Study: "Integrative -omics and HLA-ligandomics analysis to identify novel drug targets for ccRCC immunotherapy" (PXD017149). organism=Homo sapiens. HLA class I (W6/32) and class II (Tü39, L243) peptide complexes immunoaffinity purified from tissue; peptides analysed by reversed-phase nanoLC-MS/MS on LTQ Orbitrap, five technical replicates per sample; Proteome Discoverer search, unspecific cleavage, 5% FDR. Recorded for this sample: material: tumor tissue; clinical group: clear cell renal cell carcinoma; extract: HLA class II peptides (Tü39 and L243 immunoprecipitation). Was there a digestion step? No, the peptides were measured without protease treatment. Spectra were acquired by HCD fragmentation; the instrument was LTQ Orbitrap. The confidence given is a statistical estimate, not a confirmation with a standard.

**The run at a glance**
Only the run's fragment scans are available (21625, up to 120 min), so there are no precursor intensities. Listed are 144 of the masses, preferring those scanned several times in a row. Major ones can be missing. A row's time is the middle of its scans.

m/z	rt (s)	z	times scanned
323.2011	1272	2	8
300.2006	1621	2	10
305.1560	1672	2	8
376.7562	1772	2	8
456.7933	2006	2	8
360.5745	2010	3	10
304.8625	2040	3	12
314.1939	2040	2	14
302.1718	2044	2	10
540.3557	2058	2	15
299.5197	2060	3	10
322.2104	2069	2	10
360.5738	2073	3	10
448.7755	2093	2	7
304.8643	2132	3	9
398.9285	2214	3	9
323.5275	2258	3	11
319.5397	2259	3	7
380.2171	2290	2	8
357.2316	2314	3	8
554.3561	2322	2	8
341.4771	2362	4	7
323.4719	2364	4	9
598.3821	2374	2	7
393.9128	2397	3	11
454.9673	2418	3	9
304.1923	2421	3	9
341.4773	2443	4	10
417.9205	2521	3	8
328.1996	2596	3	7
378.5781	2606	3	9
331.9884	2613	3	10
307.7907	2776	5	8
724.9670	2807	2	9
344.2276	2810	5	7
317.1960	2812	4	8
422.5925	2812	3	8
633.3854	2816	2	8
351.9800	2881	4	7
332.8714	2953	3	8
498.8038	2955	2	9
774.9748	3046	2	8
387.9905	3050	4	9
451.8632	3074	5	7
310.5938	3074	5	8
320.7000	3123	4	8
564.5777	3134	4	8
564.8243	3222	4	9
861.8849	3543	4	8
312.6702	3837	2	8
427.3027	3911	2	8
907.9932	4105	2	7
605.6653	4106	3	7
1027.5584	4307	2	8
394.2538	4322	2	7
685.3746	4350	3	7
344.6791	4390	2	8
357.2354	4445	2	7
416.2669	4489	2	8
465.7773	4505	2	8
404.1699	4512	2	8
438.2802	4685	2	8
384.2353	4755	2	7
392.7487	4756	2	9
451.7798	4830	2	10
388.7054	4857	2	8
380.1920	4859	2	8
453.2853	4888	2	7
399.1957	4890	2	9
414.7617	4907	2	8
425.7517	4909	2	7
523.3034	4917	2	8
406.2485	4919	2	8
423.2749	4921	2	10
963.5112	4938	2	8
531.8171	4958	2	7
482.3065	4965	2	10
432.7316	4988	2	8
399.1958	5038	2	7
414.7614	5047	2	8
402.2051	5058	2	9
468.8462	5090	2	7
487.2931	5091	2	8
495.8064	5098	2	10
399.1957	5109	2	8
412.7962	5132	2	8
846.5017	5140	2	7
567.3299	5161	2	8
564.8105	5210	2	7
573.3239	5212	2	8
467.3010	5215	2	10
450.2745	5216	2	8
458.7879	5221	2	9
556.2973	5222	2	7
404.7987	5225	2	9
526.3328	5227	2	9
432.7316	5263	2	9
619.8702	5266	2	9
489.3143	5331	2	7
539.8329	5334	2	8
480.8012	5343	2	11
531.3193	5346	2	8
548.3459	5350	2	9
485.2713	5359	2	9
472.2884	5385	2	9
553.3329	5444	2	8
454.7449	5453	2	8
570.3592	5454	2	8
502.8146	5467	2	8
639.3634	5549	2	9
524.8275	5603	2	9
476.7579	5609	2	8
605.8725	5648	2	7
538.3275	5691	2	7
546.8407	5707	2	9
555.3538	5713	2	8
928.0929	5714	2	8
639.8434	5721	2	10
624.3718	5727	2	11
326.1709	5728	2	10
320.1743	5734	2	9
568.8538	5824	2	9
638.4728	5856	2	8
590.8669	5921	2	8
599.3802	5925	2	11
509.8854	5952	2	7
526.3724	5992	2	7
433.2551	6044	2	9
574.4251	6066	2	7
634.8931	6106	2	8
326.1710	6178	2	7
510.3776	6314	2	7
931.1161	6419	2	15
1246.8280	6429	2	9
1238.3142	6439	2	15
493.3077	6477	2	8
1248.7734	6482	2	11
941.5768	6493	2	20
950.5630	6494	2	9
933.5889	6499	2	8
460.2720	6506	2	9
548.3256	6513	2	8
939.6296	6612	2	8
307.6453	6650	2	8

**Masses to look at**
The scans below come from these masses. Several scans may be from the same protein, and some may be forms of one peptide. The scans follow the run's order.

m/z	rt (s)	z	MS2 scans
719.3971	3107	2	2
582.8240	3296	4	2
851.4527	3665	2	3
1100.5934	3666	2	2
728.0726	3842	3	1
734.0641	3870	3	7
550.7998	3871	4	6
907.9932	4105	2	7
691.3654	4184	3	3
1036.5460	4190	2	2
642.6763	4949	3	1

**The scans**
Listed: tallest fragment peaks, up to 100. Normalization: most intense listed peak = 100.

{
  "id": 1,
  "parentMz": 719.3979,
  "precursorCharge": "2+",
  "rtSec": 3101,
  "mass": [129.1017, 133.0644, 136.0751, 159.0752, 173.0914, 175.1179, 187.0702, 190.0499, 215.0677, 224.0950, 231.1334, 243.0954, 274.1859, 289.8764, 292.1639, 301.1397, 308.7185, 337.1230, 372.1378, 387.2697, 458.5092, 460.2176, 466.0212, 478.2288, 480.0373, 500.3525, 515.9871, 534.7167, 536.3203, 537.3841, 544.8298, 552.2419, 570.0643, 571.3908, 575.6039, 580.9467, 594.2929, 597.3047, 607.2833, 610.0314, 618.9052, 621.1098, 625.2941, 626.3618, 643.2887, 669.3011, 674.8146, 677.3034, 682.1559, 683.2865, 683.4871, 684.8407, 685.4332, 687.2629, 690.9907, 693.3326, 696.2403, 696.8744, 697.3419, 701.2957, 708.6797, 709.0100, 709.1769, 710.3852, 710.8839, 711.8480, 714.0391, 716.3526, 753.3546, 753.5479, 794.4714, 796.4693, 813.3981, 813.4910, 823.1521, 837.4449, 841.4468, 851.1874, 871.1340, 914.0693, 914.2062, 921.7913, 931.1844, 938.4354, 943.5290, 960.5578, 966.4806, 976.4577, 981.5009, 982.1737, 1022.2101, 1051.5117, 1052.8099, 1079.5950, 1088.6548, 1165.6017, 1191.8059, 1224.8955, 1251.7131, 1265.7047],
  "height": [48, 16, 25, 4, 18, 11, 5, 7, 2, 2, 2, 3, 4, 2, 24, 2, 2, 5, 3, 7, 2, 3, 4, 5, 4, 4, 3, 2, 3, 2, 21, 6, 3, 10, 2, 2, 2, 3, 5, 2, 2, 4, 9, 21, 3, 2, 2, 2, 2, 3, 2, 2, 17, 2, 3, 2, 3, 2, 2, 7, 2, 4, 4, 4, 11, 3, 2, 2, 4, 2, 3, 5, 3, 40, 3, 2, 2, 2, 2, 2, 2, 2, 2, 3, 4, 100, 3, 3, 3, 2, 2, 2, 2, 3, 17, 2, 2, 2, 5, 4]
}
What it could be:
* GEYKFQNALLVR (confidence 99%)
Protein: Albumin (ALB, P02768)
Marked peaks:
175.1179 → y(1)
274.1859 → y(2)
387.2697 → y(3)
500.3525 → y(4)
571.3908 → y(5)
685.4332 → y(6)
813.4910 → y(7)
960.5578 → y(8)
1088.6548 → y(9)
544.8298 → y(9)++
1251.7131 → y(10)
626.3618 → y(10)++
187.0702 → b(2)
478.2288 → b(4)
625.2941 → b(5)
753.3546 → b(6)
938.4354 → b(8)
1051.5117 → b(9)
796.4693 → y(7)-NH3
943.5290 → y(8)-NH3
536.3203 → y(9)-NH3++
460.2176 → b(4)-H2O
607.2833 → b(5)-H2O
159.0752 → a(2)
597.3047 → a(5)
710.3852 → parent-H2O++
710.8839 → parent-NH3++
292.1639 → int. YK
136.0751 → imm(Y)

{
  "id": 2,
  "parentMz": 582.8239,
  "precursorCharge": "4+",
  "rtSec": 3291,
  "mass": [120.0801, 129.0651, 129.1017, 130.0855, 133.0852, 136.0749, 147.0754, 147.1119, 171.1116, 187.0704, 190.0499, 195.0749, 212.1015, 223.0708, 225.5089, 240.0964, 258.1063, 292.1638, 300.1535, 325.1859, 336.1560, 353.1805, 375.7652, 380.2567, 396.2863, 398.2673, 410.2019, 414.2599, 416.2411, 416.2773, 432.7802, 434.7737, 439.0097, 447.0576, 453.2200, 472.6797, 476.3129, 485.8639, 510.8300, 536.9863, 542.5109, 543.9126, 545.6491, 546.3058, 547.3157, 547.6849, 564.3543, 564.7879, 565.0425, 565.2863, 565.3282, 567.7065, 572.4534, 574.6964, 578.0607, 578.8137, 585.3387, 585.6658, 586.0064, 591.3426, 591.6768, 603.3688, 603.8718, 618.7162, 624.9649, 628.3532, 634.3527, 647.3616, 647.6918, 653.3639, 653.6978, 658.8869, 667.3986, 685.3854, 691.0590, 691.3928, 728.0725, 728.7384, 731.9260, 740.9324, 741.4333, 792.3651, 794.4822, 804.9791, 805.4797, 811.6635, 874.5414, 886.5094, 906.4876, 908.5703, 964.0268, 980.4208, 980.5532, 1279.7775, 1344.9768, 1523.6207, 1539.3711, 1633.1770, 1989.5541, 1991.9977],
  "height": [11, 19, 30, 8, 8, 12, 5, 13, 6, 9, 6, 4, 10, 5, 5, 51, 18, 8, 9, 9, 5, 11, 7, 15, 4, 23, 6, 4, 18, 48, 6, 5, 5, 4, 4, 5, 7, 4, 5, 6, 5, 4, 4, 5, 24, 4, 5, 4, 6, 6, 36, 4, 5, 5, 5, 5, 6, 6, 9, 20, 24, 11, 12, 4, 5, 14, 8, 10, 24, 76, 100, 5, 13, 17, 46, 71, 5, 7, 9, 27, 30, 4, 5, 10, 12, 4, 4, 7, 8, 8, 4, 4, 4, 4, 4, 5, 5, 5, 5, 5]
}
What it could be:
* EQLGEYKFQNALLVRYTKK (confidence 99%)
Protein: Albumin (ALB, P02768)
Marked peaks:
147.1119 → y(1)
794.4822 → y(6)
510.8300 → y(8)++
603.3688 → y(10)++
667.3986 → y(11)++
740.9324 → y(12)++
804.9791 → y(13)++
536.9863 → y(13)+++
886.5094 → y(14)++
591.3426 → y(14)+++
634.3527 → y(15)+++
653.3639 → y(16)+++
691.0590 → y(17)+++
258.1063 → b(2)
129.1017 → y(1)-H2O
130.0855 → y(1)-NH3
658.8869 → y(11)-NH3++
731.9260 → y(12)-H2O++
240.0964 → b(2)-H2O
353.1805 → b(3)-H2O
410.2019 → b(4)-H2O
300.1535 → int. LGE
120.0801 → imm(F)
136.0749 → imm(Y)
591.6768 → y(14)+++ isotope
603.8718 → y(10)++ isotope
653.6978 → y(16)+++ isotope
691.3928 → y(17)+++ isotope
741.4333 → y(12)++ isotope
805.4797 → y(13)++ isotope

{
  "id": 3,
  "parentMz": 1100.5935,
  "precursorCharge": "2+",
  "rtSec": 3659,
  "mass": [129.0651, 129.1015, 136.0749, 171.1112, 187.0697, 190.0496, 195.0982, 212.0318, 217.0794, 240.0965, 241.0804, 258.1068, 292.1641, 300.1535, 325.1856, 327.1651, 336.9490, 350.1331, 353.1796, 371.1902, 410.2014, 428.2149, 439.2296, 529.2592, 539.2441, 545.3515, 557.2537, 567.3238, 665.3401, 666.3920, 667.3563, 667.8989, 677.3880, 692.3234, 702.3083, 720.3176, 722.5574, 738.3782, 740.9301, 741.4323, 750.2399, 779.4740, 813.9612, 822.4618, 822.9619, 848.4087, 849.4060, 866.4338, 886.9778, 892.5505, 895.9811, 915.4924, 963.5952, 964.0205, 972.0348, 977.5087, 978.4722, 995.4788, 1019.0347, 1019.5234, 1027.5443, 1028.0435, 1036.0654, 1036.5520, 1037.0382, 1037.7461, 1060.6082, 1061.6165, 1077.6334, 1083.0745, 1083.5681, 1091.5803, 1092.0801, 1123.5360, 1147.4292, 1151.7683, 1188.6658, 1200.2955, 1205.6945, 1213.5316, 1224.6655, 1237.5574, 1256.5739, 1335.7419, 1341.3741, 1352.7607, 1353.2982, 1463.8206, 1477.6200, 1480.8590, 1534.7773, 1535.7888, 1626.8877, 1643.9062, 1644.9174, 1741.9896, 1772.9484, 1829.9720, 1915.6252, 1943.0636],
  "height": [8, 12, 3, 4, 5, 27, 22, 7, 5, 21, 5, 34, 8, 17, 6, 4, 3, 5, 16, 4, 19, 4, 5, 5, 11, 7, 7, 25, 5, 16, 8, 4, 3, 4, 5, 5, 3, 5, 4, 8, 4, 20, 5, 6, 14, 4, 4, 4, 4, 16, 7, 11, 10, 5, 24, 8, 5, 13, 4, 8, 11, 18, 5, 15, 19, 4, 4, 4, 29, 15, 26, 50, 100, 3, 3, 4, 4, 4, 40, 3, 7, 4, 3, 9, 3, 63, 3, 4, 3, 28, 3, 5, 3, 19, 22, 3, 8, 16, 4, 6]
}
Against scan 2, the neutral mass is about 128.09 Da lighter. The peaks in common include that scan's b(2). Moved by the same mass, divided by the ion's charge: that scan's y(6) to 666.3920 (y(5) here), y(13)++ to 740.9301 (y(12)++ here), y(14)++ to 822.4618 (y(13)++ here).
What it could be:
* EQLGEYKFQNALLVRYTK (confidence 99%)
Protein: Albumin (ALB, P02768)
Marked peaks:
567.3238 → y(4)
666.3920 → y(5)
779.4740 → y(6)
892.5505 → y(7)
963.5952 → y(8)
1077.6334 → y(9)
1205.6945 → y(10)
1352.7607 → y(11)
1480.8590 → y(12)
740.9301 → y(12)++
1643.9062 → y(13)
822.4618 → y(13)++
1772.9484 → y(14)
886.9778 → y(14)++
1829.9720 → y(15)
915.4924 → y(15)++
1943.0636 → y(16)
972.0348 → y(16)++
1036.0654 → y(17)++
258.1068 → b(2)
371.1902 → b(3)
428.2149 → b(4)
557.2537 → b(5)
720.3176 → b(6)
848.4087 → b(7)
995.4788 → b(8)
1123.5360 → b(9)
1534.7773 → b(13)
129.1015 → y(1)-H2O
1060.6082 → y(9)-NH3
1188.6658 → y(10)-NH3
1335.7419 → y(11)-NH3
1463.8206 → y(12)-NH3
1626.8877 → y(13)-NH3
240.0965 → b(2)-H2O
241.0804 → b(2)-NH3
353.1796 → b(3)-H2O
410.2014 → b(4)-H2O
539.2441 → b(5)-H2O
702.3083 → b(6)-H2O
529.2592 → a(5)
692.3234 → a(6)
1091.5803 → parent-H2O++
1092.0801 → parent-NH3++
171.1112 → int. LG
187.0697 → int. GE
292.1641 → int. YK
300.1535 → int. LGE
350.1331 → int. GEY
439.2296 → int. YKF
136.0749 → imm(Y)
849.4060 → b(7) isotope
1061.6165 → y(9)-NH3 isotope
1535.7888 → b(13) isotope
1644.9174 → y(13) isotope

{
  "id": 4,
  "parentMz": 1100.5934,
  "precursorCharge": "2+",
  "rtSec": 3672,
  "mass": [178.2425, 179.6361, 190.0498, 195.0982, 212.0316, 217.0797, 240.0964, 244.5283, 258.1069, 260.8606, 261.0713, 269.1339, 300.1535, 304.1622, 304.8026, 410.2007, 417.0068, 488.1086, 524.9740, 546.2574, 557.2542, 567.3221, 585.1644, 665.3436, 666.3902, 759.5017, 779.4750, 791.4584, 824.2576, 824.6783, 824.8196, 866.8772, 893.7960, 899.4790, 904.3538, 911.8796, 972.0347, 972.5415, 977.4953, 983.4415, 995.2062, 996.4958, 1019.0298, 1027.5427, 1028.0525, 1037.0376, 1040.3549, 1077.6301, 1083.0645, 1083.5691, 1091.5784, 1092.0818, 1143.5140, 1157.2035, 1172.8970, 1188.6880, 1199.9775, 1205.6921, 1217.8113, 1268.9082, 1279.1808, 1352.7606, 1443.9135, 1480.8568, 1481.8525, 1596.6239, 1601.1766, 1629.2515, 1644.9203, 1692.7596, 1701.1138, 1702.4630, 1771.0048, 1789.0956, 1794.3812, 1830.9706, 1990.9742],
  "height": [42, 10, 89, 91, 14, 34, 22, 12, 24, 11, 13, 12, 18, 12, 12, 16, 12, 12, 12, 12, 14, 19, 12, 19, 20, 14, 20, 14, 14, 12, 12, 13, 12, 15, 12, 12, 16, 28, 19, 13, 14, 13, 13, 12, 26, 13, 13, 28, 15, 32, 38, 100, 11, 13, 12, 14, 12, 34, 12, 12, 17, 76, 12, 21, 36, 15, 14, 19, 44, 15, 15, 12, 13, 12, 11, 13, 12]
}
The same precursor as scan 3 and at about the same time. Shared peaks include that scan's y(4), y(5), y(6), y(9), y(10), y(11), y(12) and y(16)++.
What it could be:
* EQLGEYKFQNALLVRYTK (confidence 99%)
Protein: Albumin (ALB, P02768)
Marked peaks:
567.3221 → y(4)
666.3902 → y(5)
779.4750 → y(6)
1077.6301 → y(9)
1205.6921 → y(10)
1352.7606 → y(11)
1480.8568 → y(12)
972.0347 → y(16)++
258.1069 → b(2)
557.2542 → b(5)
1027.5427 → b(17)++
240.0964 → b(2)-H2O
410.2007 → b(4)-H2O
1019.0298 → b(17)-NH3++
1091.5784 → parent-H2O++
1092.0818 → parent-NH3++
300.1535 → int. LGE
972.5415 → y(16)++ isotope
1028.0525 → b(17)++ isotope
1481.8525 → y(12) isotope

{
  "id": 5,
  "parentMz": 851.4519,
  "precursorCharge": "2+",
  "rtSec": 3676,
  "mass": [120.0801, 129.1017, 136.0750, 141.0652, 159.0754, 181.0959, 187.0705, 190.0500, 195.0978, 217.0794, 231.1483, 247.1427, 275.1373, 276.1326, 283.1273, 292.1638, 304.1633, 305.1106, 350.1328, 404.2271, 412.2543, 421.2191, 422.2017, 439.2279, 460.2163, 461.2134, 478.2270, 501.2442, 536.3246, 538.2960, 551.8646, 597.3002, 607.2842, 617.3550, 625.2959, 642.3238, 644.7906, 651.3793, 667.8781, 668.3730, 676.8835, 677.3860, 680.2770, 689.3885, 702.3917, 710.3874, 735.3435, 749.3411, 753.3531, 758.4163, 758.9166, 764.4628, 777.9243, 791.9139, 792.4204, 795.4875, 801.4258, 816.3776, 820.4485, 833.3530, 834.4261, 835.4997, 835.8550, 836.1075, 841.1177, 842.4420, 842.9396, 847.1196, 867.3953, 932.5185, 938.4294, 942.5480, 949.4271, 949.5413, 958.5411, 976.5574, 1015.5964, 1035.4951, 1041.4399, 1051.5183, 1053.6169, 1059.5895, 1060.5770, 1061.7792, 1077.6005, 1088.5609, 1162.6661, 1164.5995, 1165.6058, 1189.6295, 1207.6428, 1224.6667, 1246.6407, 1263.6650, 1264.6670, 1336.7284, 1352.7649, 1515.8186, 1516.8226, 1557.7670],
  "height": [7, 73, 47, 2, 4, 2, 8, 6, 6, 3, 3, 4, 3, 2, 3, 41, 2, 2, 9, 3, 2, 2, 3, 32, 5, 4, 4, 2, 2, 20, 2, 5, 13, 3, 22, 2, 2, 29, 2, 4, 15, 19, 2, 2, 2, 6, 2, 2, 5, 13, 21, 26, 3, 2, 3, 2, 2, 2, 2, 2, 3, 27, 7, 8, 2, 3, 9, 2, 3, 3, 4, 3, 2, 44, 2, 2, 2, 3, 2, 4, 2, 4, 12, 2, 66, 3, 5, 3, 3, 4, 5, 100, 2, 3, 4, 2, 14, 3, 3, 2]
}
Against scan 1, the neutral mass is about 264.11 Da heavier. The peaks in common include that scan's b(2), b(4), b(5), b(6), b(8) and b(9). Shifted by that mass: that scan's y(1) to 439.2279 (y(3) here), y(2) to 538.2960 (y(4) here), y(3) to 651.3793 (y(5) here), y(4) to 764.4628 (y(6) here), y(5) to 835.4997 (y(7) here).
What it could be:
* GEYKFQNALLVRYT (confidence 99%)
Protein: Albumin (ALB, P02768)
Marked peaks:
283.1273 → y(2)
439.2279 → y(3)
538.2960 → y(4)
651.3793 → y(5)
764.4628 → y(6)
835.4997 → y(7)
949.5413 → y(8)
1077.6005 → y(9)
1224.6667 → y(10)
1352.7649 → y(11)
676.8835 → y(11)++
1515.8186 → y(12)
758.4163 → y(12)++
187.0705 → b(2)
350.1328 → b(3)
478.2270 → b(4)
625.2959 → b(5)
753.3531 → b(6)
867.3953 → b(7)
938.4294 → b(8)
1051.5183 → b(9)
1164.5995 → b(10)
1263.6650 → b(11)
710.3874 → b(12)++
791.9139 → b(13)++
421.2191 → y(3)-H2O
422.2017 → y(3)-NH3
932.5185 → y(8)-NH3
1059.5895 → y(9)-H2O
1060.5770 → y(9)-NH3
1207.6428 → y(10)-NH3
667.8781 → y(11)-H2O++
668.3730 → y(11)-NH3++
460.2163 → b(4)-H2O
607.2842 → b(5)-H2O
735.3435 → b(6)-H2O
1246.6407 → b(11)-NH3
159.0754 → a(2)
597.3002 → a(5)
842.4420 → parent-H2O++
842.9396 → parent-NH3++
276.1326 → int. FQ
292.1638 → int. YK
404.2271 → int. KFQ
412.2543 → int. NALL
461.2134 → int. FQNA
120.0801 → imm(F)
136.0750 → imm(Y)
677.3860 → y(11)++ isotope
758.9166 → y(12)++ isotope
792.4204 → b(13)++ isotope
1165.6058 → b(10) isotope
1264.6670 → b(11) isotope
1516.8226 → y(12) isotope

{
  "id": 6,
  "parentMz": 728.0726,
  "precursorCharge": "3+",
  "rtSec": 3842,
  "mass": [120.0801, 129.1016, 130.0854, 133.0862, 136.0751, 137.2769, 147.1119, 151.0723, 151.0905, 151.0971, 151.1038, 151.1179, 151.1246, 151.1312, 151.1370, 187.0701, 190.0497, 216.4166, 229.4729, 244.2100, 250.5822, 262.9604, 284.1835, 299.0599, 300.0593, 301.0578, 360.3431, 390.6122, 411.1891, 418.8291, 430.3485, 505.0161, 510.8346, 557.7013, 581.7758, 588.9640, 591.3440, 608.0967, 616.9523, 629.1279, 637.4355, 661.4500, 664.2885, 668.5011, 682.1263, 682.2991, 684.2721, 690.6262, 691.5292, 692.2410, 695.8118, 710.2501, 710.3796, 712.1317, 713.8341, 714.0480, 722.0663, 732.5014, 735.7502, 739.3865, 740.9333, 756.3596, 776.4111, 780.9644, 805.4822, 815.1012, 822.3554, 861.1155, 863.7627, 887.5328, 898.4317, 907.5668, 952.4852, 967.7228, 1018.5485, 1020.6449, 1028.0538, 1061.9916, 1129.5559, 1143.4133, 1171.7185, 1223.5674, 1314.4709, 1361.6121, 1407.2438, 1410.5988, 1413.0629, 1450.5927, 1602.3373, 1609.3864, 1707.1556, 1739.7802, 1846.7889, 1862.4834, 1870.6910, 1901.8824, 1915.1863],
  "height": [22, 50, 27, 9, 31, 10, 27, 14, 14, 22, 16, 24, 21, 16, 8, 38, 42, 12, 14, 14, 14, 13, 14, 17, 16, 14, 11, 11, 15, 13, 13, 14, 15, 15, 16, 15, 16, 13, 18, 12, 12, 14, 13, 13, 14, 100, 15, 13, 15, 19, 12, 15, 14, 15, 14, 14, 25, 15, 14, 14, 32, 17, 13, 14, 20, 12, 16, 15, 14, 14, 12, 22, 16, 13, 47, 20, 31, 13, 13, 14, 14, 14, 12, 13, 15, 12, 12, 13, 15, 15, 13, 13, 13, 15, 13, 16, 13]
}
Relative to scan 2, the neutral mass is about 146.07 Da lighter. Shared peaks include scan 2's y(1), y(8)++ and y(12)++.
What it could be:
* [Gln->pyro-Glu]-QLGEYKFQNALLVRYTKK (confidence 90%)
Protein: Albumin (ALB, P02768)
Marked peaks:
147.1119 → y(1)
907.5668 → y(7)
1020.6449 → y(8)
510.8346 → y(8)++
740.9333 → y(12)++
411.1891 → b(4)
581.7758 → b(10)++
1018.5485 → b(17)++
129.1016 → y(1)-H2O
130.0854 → y(1)-NH3
722.0663 → parent-H2O+++
120.0801 → imm(F)
136.0751 → imm(Y)

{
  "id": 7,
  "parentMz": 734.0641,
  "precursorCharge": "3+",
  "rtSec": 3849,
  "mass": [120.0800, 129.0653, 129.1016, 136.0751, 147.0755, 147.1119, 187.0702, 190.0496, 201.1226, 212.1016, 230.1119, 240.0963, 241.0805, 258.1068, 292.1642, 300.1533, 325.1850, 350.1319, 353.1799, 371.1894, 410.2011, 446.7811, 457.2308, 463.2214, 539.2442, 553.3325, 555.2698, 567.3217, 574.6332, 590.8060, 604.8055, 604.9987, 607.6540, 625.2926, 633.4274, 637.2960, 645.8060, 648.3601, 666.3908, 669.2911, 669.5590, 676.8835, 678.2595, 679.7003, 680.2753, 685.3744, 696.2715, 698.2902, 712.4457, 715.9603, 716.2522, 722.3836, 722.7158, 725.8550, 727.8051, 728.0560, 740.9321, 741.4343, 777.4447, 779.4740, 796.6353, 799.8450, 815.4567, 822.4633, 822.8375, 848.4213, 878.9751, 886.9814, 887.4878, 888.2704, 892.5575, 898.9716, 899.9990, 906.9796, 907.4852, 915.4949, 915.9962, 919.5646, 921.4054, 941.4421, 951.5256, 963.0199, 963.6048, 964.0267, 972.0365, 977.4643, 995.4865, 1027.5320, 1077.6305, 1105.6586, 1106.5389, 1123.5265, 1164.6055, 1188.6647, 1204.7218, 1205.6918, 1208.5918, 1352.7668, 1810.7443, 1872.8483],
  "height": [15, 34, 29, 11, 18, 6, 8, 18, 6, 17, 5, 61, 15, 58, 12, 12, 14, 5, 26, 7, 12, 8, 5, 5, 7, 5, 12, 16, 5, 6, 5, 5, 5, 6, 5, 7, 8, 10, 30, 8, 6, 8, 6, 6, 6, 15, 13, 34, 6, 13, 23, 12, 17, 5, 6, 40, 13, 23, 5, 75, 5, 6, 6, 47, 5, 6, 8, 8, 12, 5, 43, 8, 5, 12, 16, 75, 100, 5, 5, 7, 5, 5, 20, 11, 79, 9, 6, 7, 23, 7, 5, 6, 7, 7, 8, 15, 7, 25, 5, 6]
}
Same neutral mass as scan 4, in a different charge state, but 3 min later. Shared peaks include that scan's b(17)++, y(4), y(5), y(6), y(9), y(10), y(11) and y(16)++.
What it could be:
* EQLGEYKFQNALLVRYTK (confidence 99%)
Protein: Albumin (ALB, P02768)
Marked peaks:
147.1119 → y(1)
567.3217 → y(4)
666.3908 → y(5)
779.4740 → y(6)
892.5575 → y(7)
446.7811 → y(7)++
1077.6305 → y(9)
1205.6918 → y(10)
1352.7668 → y(11)
676.8835 → y(11)++
740.9321 → y(12)++
822.4633 → y(13)++
886.9814 → y(14)++
915.4949 → y(15)++
972.0365 → y(16)++
648.3601 → y(16)+++
258.1068 → b(2)
371.1894 → b(3)
995.4865 → b(8)
1123.5265 → b(9)
1027.5320 → b(17)++
129.1016 → y(1)-H2O
325.1850 → y(5)-NH3++
1188.6647 → y(10)-NH3
906.9796 → y(15)-NH3++
240.0963 → b(2)-H2O
241.0805 → b(2)-NH3
353.1799 → b(3)-H2O
410.2011 → b(4)-H2O
539.2442 → b(5)-H2O
977.4643 → b(8)-H2O
645.8060 → b(11)-H2O++
230.1119 → a(2)
728.0560 → parent-H2O+++
187.0702 → int. GE
292.1642 → int. YK
300.1533 → int. LGE
350.1319 → int. GEY
463.2214 → int. LGEY
120.0800 → imm(F)
136.0751 → imm(Y)
887.4878 → y(14)++ isotope
907.4852 → y(15)-NH3++ isotope
915.9962 → y(15)++ isotope

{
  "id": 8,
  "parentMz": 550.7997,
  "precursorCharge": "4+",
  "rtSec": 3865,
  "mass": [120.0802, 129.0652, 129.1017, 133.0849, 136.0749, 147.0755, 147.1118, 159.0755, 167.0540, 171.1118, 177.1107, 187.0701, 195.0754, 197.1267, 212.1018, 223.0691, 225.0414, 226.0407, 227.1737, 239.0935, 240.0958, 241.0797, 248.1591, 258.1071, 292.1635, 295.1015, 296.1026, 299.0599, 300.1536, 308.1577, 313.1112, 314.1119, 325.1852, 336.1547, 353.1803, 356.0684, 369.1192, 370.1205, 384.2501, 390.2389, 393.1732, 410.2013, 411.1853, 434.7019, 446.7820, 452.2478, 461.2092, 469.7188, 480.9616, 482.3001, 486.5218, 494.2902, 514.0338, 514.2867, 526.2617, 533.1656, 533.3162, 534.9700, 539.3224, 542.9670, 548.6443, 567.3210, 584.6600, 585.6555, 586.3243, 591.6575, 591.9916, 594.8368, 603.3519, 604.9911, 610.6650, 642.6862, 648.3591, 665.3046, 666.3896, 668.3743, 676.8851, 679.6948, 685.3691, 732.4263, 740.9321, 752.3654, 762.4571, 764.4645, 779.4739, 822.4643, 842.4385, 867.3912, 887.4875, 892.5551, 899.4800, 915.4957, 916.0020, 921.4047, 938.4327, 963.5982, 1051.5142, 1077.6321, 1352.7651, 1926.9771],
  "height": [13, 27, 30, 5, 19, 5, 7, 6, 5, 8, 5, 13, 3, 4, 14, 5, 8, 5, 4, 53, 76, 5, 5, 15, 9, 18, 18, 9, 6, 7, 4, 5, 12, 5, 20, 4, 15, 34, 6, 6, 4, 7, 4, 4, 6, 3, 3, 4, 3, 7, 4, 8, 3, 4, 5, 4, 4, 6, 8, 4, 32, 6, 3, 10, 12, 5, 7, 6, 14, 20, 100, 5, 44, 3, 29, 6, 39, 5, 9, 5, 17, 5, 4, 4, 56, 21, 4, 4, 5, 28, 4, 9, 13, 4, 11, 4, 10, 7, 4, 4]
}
The same neutral mass as scan 7, at another charge and at about the same time. Recurring here: scan 7's y(7)++, y(9), y(11), y(11)++, y(12)++, y(13)++, y(15)++ and y(16)+++.
What it could be:
* EQLGEYKFQNALLVRYTK (confidence 99%)
Protein: Albumin (ALB, P02768)
Marked peaks:
147.1118 → y(1)
248.1591 → y(2)
567.3210 → y(4)
666.3896 → y(5)
779.4739 → y(6)
390.2389 → y(6)++
892.5551 → y(7)
446.7820 → y(7)++
963.5982 → y(8)
482.3001 → y(8)++
1077.6321 → y(9)
539.3224 → y(9)++
603.3519 → y(10)++
1352.7651 → y(11)
676.8851 → y(11)++
740.9321 → y(12)++
494.2902 → y(12)+++
822.4643 → y(13)++
548.6443 → y(13)+++
591.6575 → y(14)+++
915.4957 → y(15)++
610.6650 → y(15)+++
648.3591 → y(16)+++
486.5218 → y(16)++++
258.1071 → b(2)
129.1017 → y(1)-H2O
325.1852 → y(5)-NH3++
594.8368 → y(10)-NH3++
668.3743 → y(11)-NH3++
240.0958 → b(2)-H2O
241.0797 → b(2)-NH3
353.1803 → b(3)-H2O
410.2013 → b(4)-H2O
411.1853 → b(4)-NH3
159.0755 → int. GE-CO
171.1118 → int. LG
187.0701 → int. GE
227.1737 → int. LL
292.1635 → int. YK
300.1536 → int. LGE
461.2092 → int. FQNA
120.0802 → imm(F)
136.0749 → imm(Y)
591.9916 → y(14)+++ isotope
916.0020 → y(15)++ isotope

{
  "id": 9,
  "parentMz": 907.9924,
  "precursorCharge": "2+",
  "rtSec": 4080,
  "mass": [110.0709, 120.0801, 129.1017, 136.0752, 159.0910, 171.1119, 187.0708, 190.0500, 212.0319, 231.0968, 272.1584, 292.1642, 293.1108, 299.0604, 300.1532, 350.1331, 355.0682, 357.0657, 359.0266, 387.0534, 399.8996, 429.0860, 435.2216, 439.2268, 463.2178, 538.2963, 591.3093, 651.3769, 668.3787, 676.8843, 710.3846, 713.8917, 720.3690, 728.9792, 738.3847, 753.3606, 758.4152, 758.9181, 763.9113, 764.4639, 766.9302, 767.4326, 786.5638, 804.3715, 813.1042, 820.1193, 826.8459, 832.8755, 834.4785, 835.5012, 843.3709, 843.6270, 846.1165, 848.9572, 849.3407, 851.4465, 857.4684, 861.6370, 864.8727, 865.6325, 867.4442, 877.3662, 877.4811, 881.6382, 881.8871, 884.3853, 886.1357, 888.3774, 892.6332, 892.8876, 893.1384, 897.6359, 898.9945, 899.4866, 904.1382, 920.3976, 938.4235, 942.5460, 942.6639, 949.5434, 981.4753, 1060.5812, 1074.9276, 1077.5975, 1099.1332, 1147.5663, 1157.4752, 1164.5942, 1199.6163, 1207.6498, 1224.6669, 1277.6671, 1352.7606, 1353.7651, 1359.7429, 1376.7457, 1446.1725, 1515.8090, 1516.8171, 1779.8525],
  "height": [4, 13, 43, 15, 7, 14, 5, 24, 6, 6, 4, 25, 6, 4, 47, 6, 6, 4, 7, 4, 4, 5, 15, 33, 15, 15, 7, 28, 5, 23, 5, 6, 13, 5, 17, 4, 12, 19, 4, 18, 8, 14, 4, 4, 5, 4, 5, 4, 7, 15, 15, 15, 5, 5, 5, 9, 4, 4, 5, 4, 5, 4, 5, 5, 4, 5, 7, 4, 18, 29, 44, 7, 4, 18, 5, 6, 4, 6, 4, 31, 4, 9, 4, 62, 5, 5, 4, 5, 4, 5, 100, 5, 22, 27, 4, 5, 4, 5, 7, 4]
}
Compared with scan 5, the neutral mass is about 113.08 Da heavier. Recurring here: that scan's y(7), y(8), y(9), y(10), y(11), y(11)++, y(12) and y(12)++. Shifted by that mass: scan 5's b(2) to 300.1532 (b(3) here), b(3) to 463.2178 (b(4) here), b(4) to 591.3093 (b(5) here), b(5) to 738.3847 (b(6) here), b(9) to 1164.5942 (b(10) here).
What it could be:
* LGEYKFQNALLVRYT (confidence 99%)
Protein: Albumin (ALB, P02768)
Marked peaks:
439.2268 → y(3)
538.2963 → y(4)
651.3769 → y(5)
764.4639 → y(6)
835.5012 → y(7)
949.5434 → y(8)
1077.5975 → y(9)
1224.6669 → y(10)
1352.7606 → y(11)
676.8843 → y(11)++
1515.8090 → y(12)
758.4152 → y(12)++
851.4465 → y(14)++
171.1119 → b(2)
300.1532 → b(3)
463.2178 → b(4)
591.3093 → b(5)
738.3847 → b(6)
1164.5942 → b(10)
1277.6671 → b(11)
1376.7457 → b(12)
766.9302 → b(13)++
1060.5812 → y(9)-NH3
1207.6498 → y(10)-NH3
668.3787 → y(11)-NH3++
720.3690 → b(6)-H2O
1147.5663 → b(10)-NH3
272.1584 → a(3)
435.2216 → a(4)
710.3846 → a(6)
898.9945 → parent-H2O++
899.4866 → parent-NH3++
187.0708 → int. GE
292.1642 → int. YK
293.1108 → int. EY
350.1331 → int. GEY
120.0801 → imm(F)
136.0752 → imm(Y)
758.9181 → y(12)++ isotope
1353.7651 → y(11) isotope
1516.8171 → y(12) isotope

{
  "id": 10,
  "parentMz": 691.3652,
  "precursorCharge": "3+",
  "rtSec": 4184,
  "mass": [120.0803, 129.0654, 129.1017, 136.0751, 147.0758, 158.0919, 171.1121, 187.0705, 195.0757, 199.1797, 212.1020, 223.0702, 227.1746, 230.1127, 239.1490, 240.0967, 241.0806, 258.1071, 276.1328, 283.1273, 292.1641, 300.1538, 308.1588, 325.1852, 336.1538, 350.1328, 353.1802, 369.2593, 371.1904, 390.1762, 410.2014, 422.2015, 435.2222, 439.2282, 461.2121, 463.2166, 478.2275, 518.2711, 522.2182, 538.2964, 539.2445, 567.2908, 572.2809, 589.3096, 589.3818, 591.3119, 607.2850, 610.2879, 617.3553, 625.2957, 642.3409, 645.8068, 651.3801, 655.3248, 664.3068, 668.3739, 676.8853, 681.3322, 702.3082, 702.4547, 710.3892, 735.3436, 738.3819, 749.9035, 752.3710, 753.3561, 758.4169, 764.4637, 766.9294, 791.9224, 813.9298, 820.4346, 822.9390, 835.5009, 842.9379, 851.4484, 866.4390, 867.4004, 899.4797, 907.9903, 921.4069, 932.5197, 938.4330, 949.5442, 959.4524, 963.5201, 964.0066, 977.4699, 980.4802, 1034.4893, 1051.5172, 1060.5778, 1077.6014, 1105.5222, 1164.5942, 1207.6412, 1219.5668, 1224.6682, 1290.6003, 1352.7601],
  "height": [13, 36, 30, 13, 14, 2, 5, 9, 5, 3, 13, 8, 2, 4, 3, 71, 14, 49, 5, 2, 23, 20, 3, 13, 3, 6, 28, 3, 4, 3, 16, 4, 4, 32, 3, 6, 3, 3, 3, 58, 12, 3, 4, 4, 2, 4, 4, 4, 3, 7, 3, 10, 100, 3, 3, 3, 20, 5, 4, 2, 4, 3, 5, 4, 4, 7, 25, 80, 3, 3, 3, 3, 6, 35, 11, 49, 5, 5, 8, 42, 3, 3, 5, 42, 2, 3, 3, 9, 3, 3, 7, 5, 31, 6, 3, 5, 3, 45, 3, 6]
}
Compared with scan 8, this peptide measures about 128.10 Da lighter. The peaks in common include scan 8's b(2). Moved by the same mass: that scan's y(4) to 439.2282 (y(3) here), y(5) to 538.2964 (y(4) here), y(6) to 651.3801 (y(5) here), y(7) to 764.4637 (y(6) here), y(8) to 835.5009 (y(7) here).
What it could be:
* EQLGEYKFQNALLVRYT (confidence 99%)
Protein: Albumin (ALB, P02768)
Marked peaks:
283.1273 → y(2)
439.2282 → y(3)
538.2964 → y(4)
651.3801 → y(5)
764.4637 → y(6)
835.5009 → y(7)
949.5442 → y(8)
1077.6014 → y(9)
1224.6682 → y(10)
1352.7601 → y(11)
676.8853 → y(11)++
758.4169 → y(12)++
822.9390 → y(13)++
851.4484 → y(14)++
907.9903 → y(15)++
258.1071 → b(2)
371.1904 → b(3)
422.2015 → y(3)-NH3
932.5197 → y(8)-NH3
1060.5778 → y(9)-NH3
1207.6412 → y(10)-NH3
668.3739 → y(11)-NH3++
749.9035 → y(12)-NH3++
813.9298 → y(13)-H2O++
842.9379 → y(14)-NH3++
899.4797 → y(15)-NH3++
240.0967 → b(2)-H2O
241.0806 → b(2)-NH3
353.1802 → b(3)-H2O
410.2014 → b(4)-H2O
539.2445 → b(5)-H2O
702.3082 → b(6)-H2O
977.4699 → b(8)-H2O
1105.5222 → b(9)-H2O
1219.5668 → b(10)-H2O
610.2879 → b(10)-H2O++
1290.6003 → b(11)-H2O
645.8068 → b(11)-H2O++
230.1127 → a(2)
171.1121 → int. LG
187.0705 → int. GE
199.1797 → int. LL-CO
227.1746 → int. LL
276.1328 → int. FQ
292.1641 → int. YK
300.1538 → int. LGE
350.1328 → int. GEY
369.2593 → int. LVR
390.1762 → int. FQN
461.2121 → int. FQNA
463.2166 → int. LGEY
478.2275 → int. GEYK
518.2711 → int. KFQN
567.2908 → int. YKFQ
120.0803 → imm(F)
136.0751 → imm(Y)

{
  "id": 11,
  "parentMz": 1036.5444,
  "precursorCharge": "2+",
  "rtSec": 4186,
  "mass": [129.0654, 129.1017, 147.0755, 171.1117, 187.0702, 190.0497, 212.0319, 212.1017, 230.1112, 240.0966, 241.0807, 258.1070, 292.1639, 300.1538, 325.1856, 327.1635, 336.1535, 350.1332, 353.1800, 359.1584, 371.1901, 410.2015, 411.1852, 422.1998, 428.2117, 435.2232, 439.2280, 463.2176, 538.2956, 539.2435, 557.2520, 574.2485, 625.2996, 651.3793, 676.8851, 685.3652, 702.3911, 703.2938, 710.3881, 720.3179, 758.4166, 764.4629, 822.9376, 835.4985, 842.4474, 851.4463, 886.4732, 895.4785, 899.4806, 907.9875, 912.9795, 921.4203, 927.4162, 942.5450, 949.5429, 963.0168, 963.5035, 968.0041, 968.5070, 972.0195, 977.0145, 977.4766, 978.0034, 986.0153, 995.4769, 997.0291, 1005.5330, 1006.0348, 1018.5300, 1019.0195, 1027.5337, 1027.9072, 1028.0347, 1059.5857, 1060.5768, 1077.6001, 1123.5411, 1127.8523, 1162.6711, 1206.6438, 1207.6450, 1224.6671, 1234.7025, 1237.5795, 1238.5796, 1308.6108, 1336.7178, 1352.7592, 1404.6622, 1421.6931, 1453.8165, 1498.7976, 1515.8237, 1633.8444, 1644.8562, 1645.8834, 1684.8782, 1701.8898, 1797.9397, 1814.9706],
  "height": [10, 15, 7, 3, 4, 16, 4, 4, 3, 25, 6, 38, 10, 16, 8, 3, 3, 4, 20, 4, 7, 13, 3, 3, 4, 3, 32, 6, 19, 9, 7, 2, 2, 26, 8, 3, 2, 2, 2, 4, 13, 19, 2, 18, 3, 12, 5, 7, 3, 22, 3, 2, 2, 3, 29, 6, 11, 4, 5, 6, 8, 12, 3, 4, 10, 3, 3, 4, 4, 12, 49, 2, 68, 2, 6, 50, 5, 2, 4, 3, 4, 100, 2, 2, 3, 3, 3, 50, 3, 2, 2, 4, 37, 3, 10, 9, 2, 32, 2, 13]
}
Same neutral mass as scan 10, in a different charge state and at about the same time. The peaks in common include scan 10's y(9), y(10), y(11), y(11)++, y(12)++, y(13)++, y(14)++ and y(15)++.
What it could be:
* EQLGEYKFQNALLVRYT (confidence 99%)
Protein: Albumin (ALB, P02768)
Marked peaks:
439.2280 → y(3)
538.2956 → y(4)
651.3793 → y(5)
764.4629 → y(6)
835.4985 → y(7)
949.5429 → y(8)
1077.6001 → y(9)
1224.6671 → y(10)
1352.7592 → y(11)
676.8851 → y(11)++
1515.8237 → y(12)
758.4166 → y(12)++
1644.8562 → y(13)
822.9376 → y(13)++
1701.8898 → y(14)
851.4463 → y(14)++
1814.9706 → y(15)
907.9875 → y(15)++
972.0195 → y(16)++
258.1070 → b(2)
371.1901 → b(3)
428.2117 → b(4)
557.2520 → b(5)
720.3179 → b(6)
995.4769 → b(8)
1123.5411 → b(9)
1237.5795 → b(10)
1308.6108 → b(11)
1421.6931 → b(12)
1633.8444 → b(14)
895.4785 → b(15)++
977.0145 → b(16)++
422.1998 → y(3)-NH3
1059.5857 → y(9)-H2O
1060.5768 → y(9)-NH3
1207.6450 → y(10)-NH3
1498.7976 → y(12)-NH3
842.4474 → y(14)-H2O++
1797.9397 → y(15)-NH3
899.4806 → y(15)-NH3++
963.0168 → y(16)-H2O++
963.5035 → y(16)-NH3++
240.0966 → b(2)-H2O
241.0807 → b(2)-NH3
353.1800 → b(3)-H2O
410.2015 → b(4)-H2O
411.1852 → b(4)-NH3
539.2435 → b(5)-H2O
703.2938 → b(6)-NH3
977.4766 → b(8)-H2O
1404.6622 → b(12)-NH3
886.4732 → b(15)-H2O++
968.0041 → b(16)-H2O++
230.1112 → a(2)
1027.5337 → parent-H2O++
1028.0347 → parent-NH3++
171.1117 → int. LG
187.0702 → int. GE
292.1639 → int. YK
300.1538 → int. LGE
350.1332 → int. GEY
463.2176 → int. LGEY
968.5070 → b(16)-H2O++ isotope
1238.5796 → b(10) isotope
1645.8834 → y(13) isotope

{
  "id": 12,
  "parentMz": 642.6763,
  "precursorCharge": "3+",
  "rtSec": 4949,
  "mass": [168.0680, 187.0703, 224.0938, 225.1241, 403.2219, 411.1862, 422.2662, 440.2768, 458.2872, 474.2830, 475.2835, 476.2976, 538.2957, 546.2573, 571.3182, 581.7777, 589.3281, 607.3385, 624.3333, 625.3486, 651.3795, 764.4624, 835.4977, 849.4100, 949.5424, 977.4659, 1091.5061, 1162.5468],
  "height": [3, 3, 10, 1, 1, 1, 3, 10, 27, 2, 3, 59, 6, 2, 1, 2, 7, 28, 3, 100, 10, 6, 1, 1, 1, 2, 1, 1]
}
Compared with scan 6, this peptide measures about 256.19 Da lighter. Recurring here: scan 6's b(4) and b(10)++. Shifted by that mass: that scan's y(7) to 651.3795 (y(5) here), y(8) to 764.4624 (y(6) here).
What it could be:
* [Gln->pyro-Glu]-QLGEYKFQNALLVRYT (confidence 90%)
Protein: Albumin (ALB, P02768)
Marked peaks:
538.2957 → y(4)
651.3795 → y(5)
764.4624 → y(6)
835.4977 → y(7)
949.5424 → y(8)
225.1241 → b(2)
411.1862 → b(4)
849.4100 → b(7)
977.4659 → b(8)
1091.5061 → b(9)
546.2573 → b(9)++
1162.5468 → b(10)
581.7777 → b(10)++

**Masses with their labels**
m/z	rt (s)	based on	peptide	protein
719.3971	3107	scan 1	GEYKFQNALLVR	ALB
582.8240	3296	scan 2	EQLGEYKFQNALLVRYTKK	ALB
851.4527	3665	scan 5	GEYKFQNALLVRYT	ALB
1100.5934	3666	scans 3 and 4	EQLGEYKFQNALLVRYTK	ALB
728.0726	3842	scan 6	[Gln->pyro-Glu]-QLGEYKFQNALLVRYTKK	ALB
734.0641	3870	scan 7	EQLGEYKFQNALLVRYTK	ALB
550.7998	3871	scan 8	EQLGEYKFQNALLVRYTK	ALB
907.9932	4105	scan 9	LGEYKFQNALLVRYT	ALB
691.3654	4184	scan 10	EQLGEYKFQNALLVRYT	ALB
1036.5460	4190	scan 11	EQLGEYKFQNALLVRYT	ALB
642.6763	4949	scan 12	[Gln->pyro-Glu]-QLGEYKFQNALLVRYT	ALB

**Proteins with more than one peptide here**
- Scans 1, 2, 3, 4, 5, 6, 7, 8, 9, 10, 11 and 12: 8 peptides of Albumin (ALB, P02768). These scans cover residues 420-438 of its 609 residues.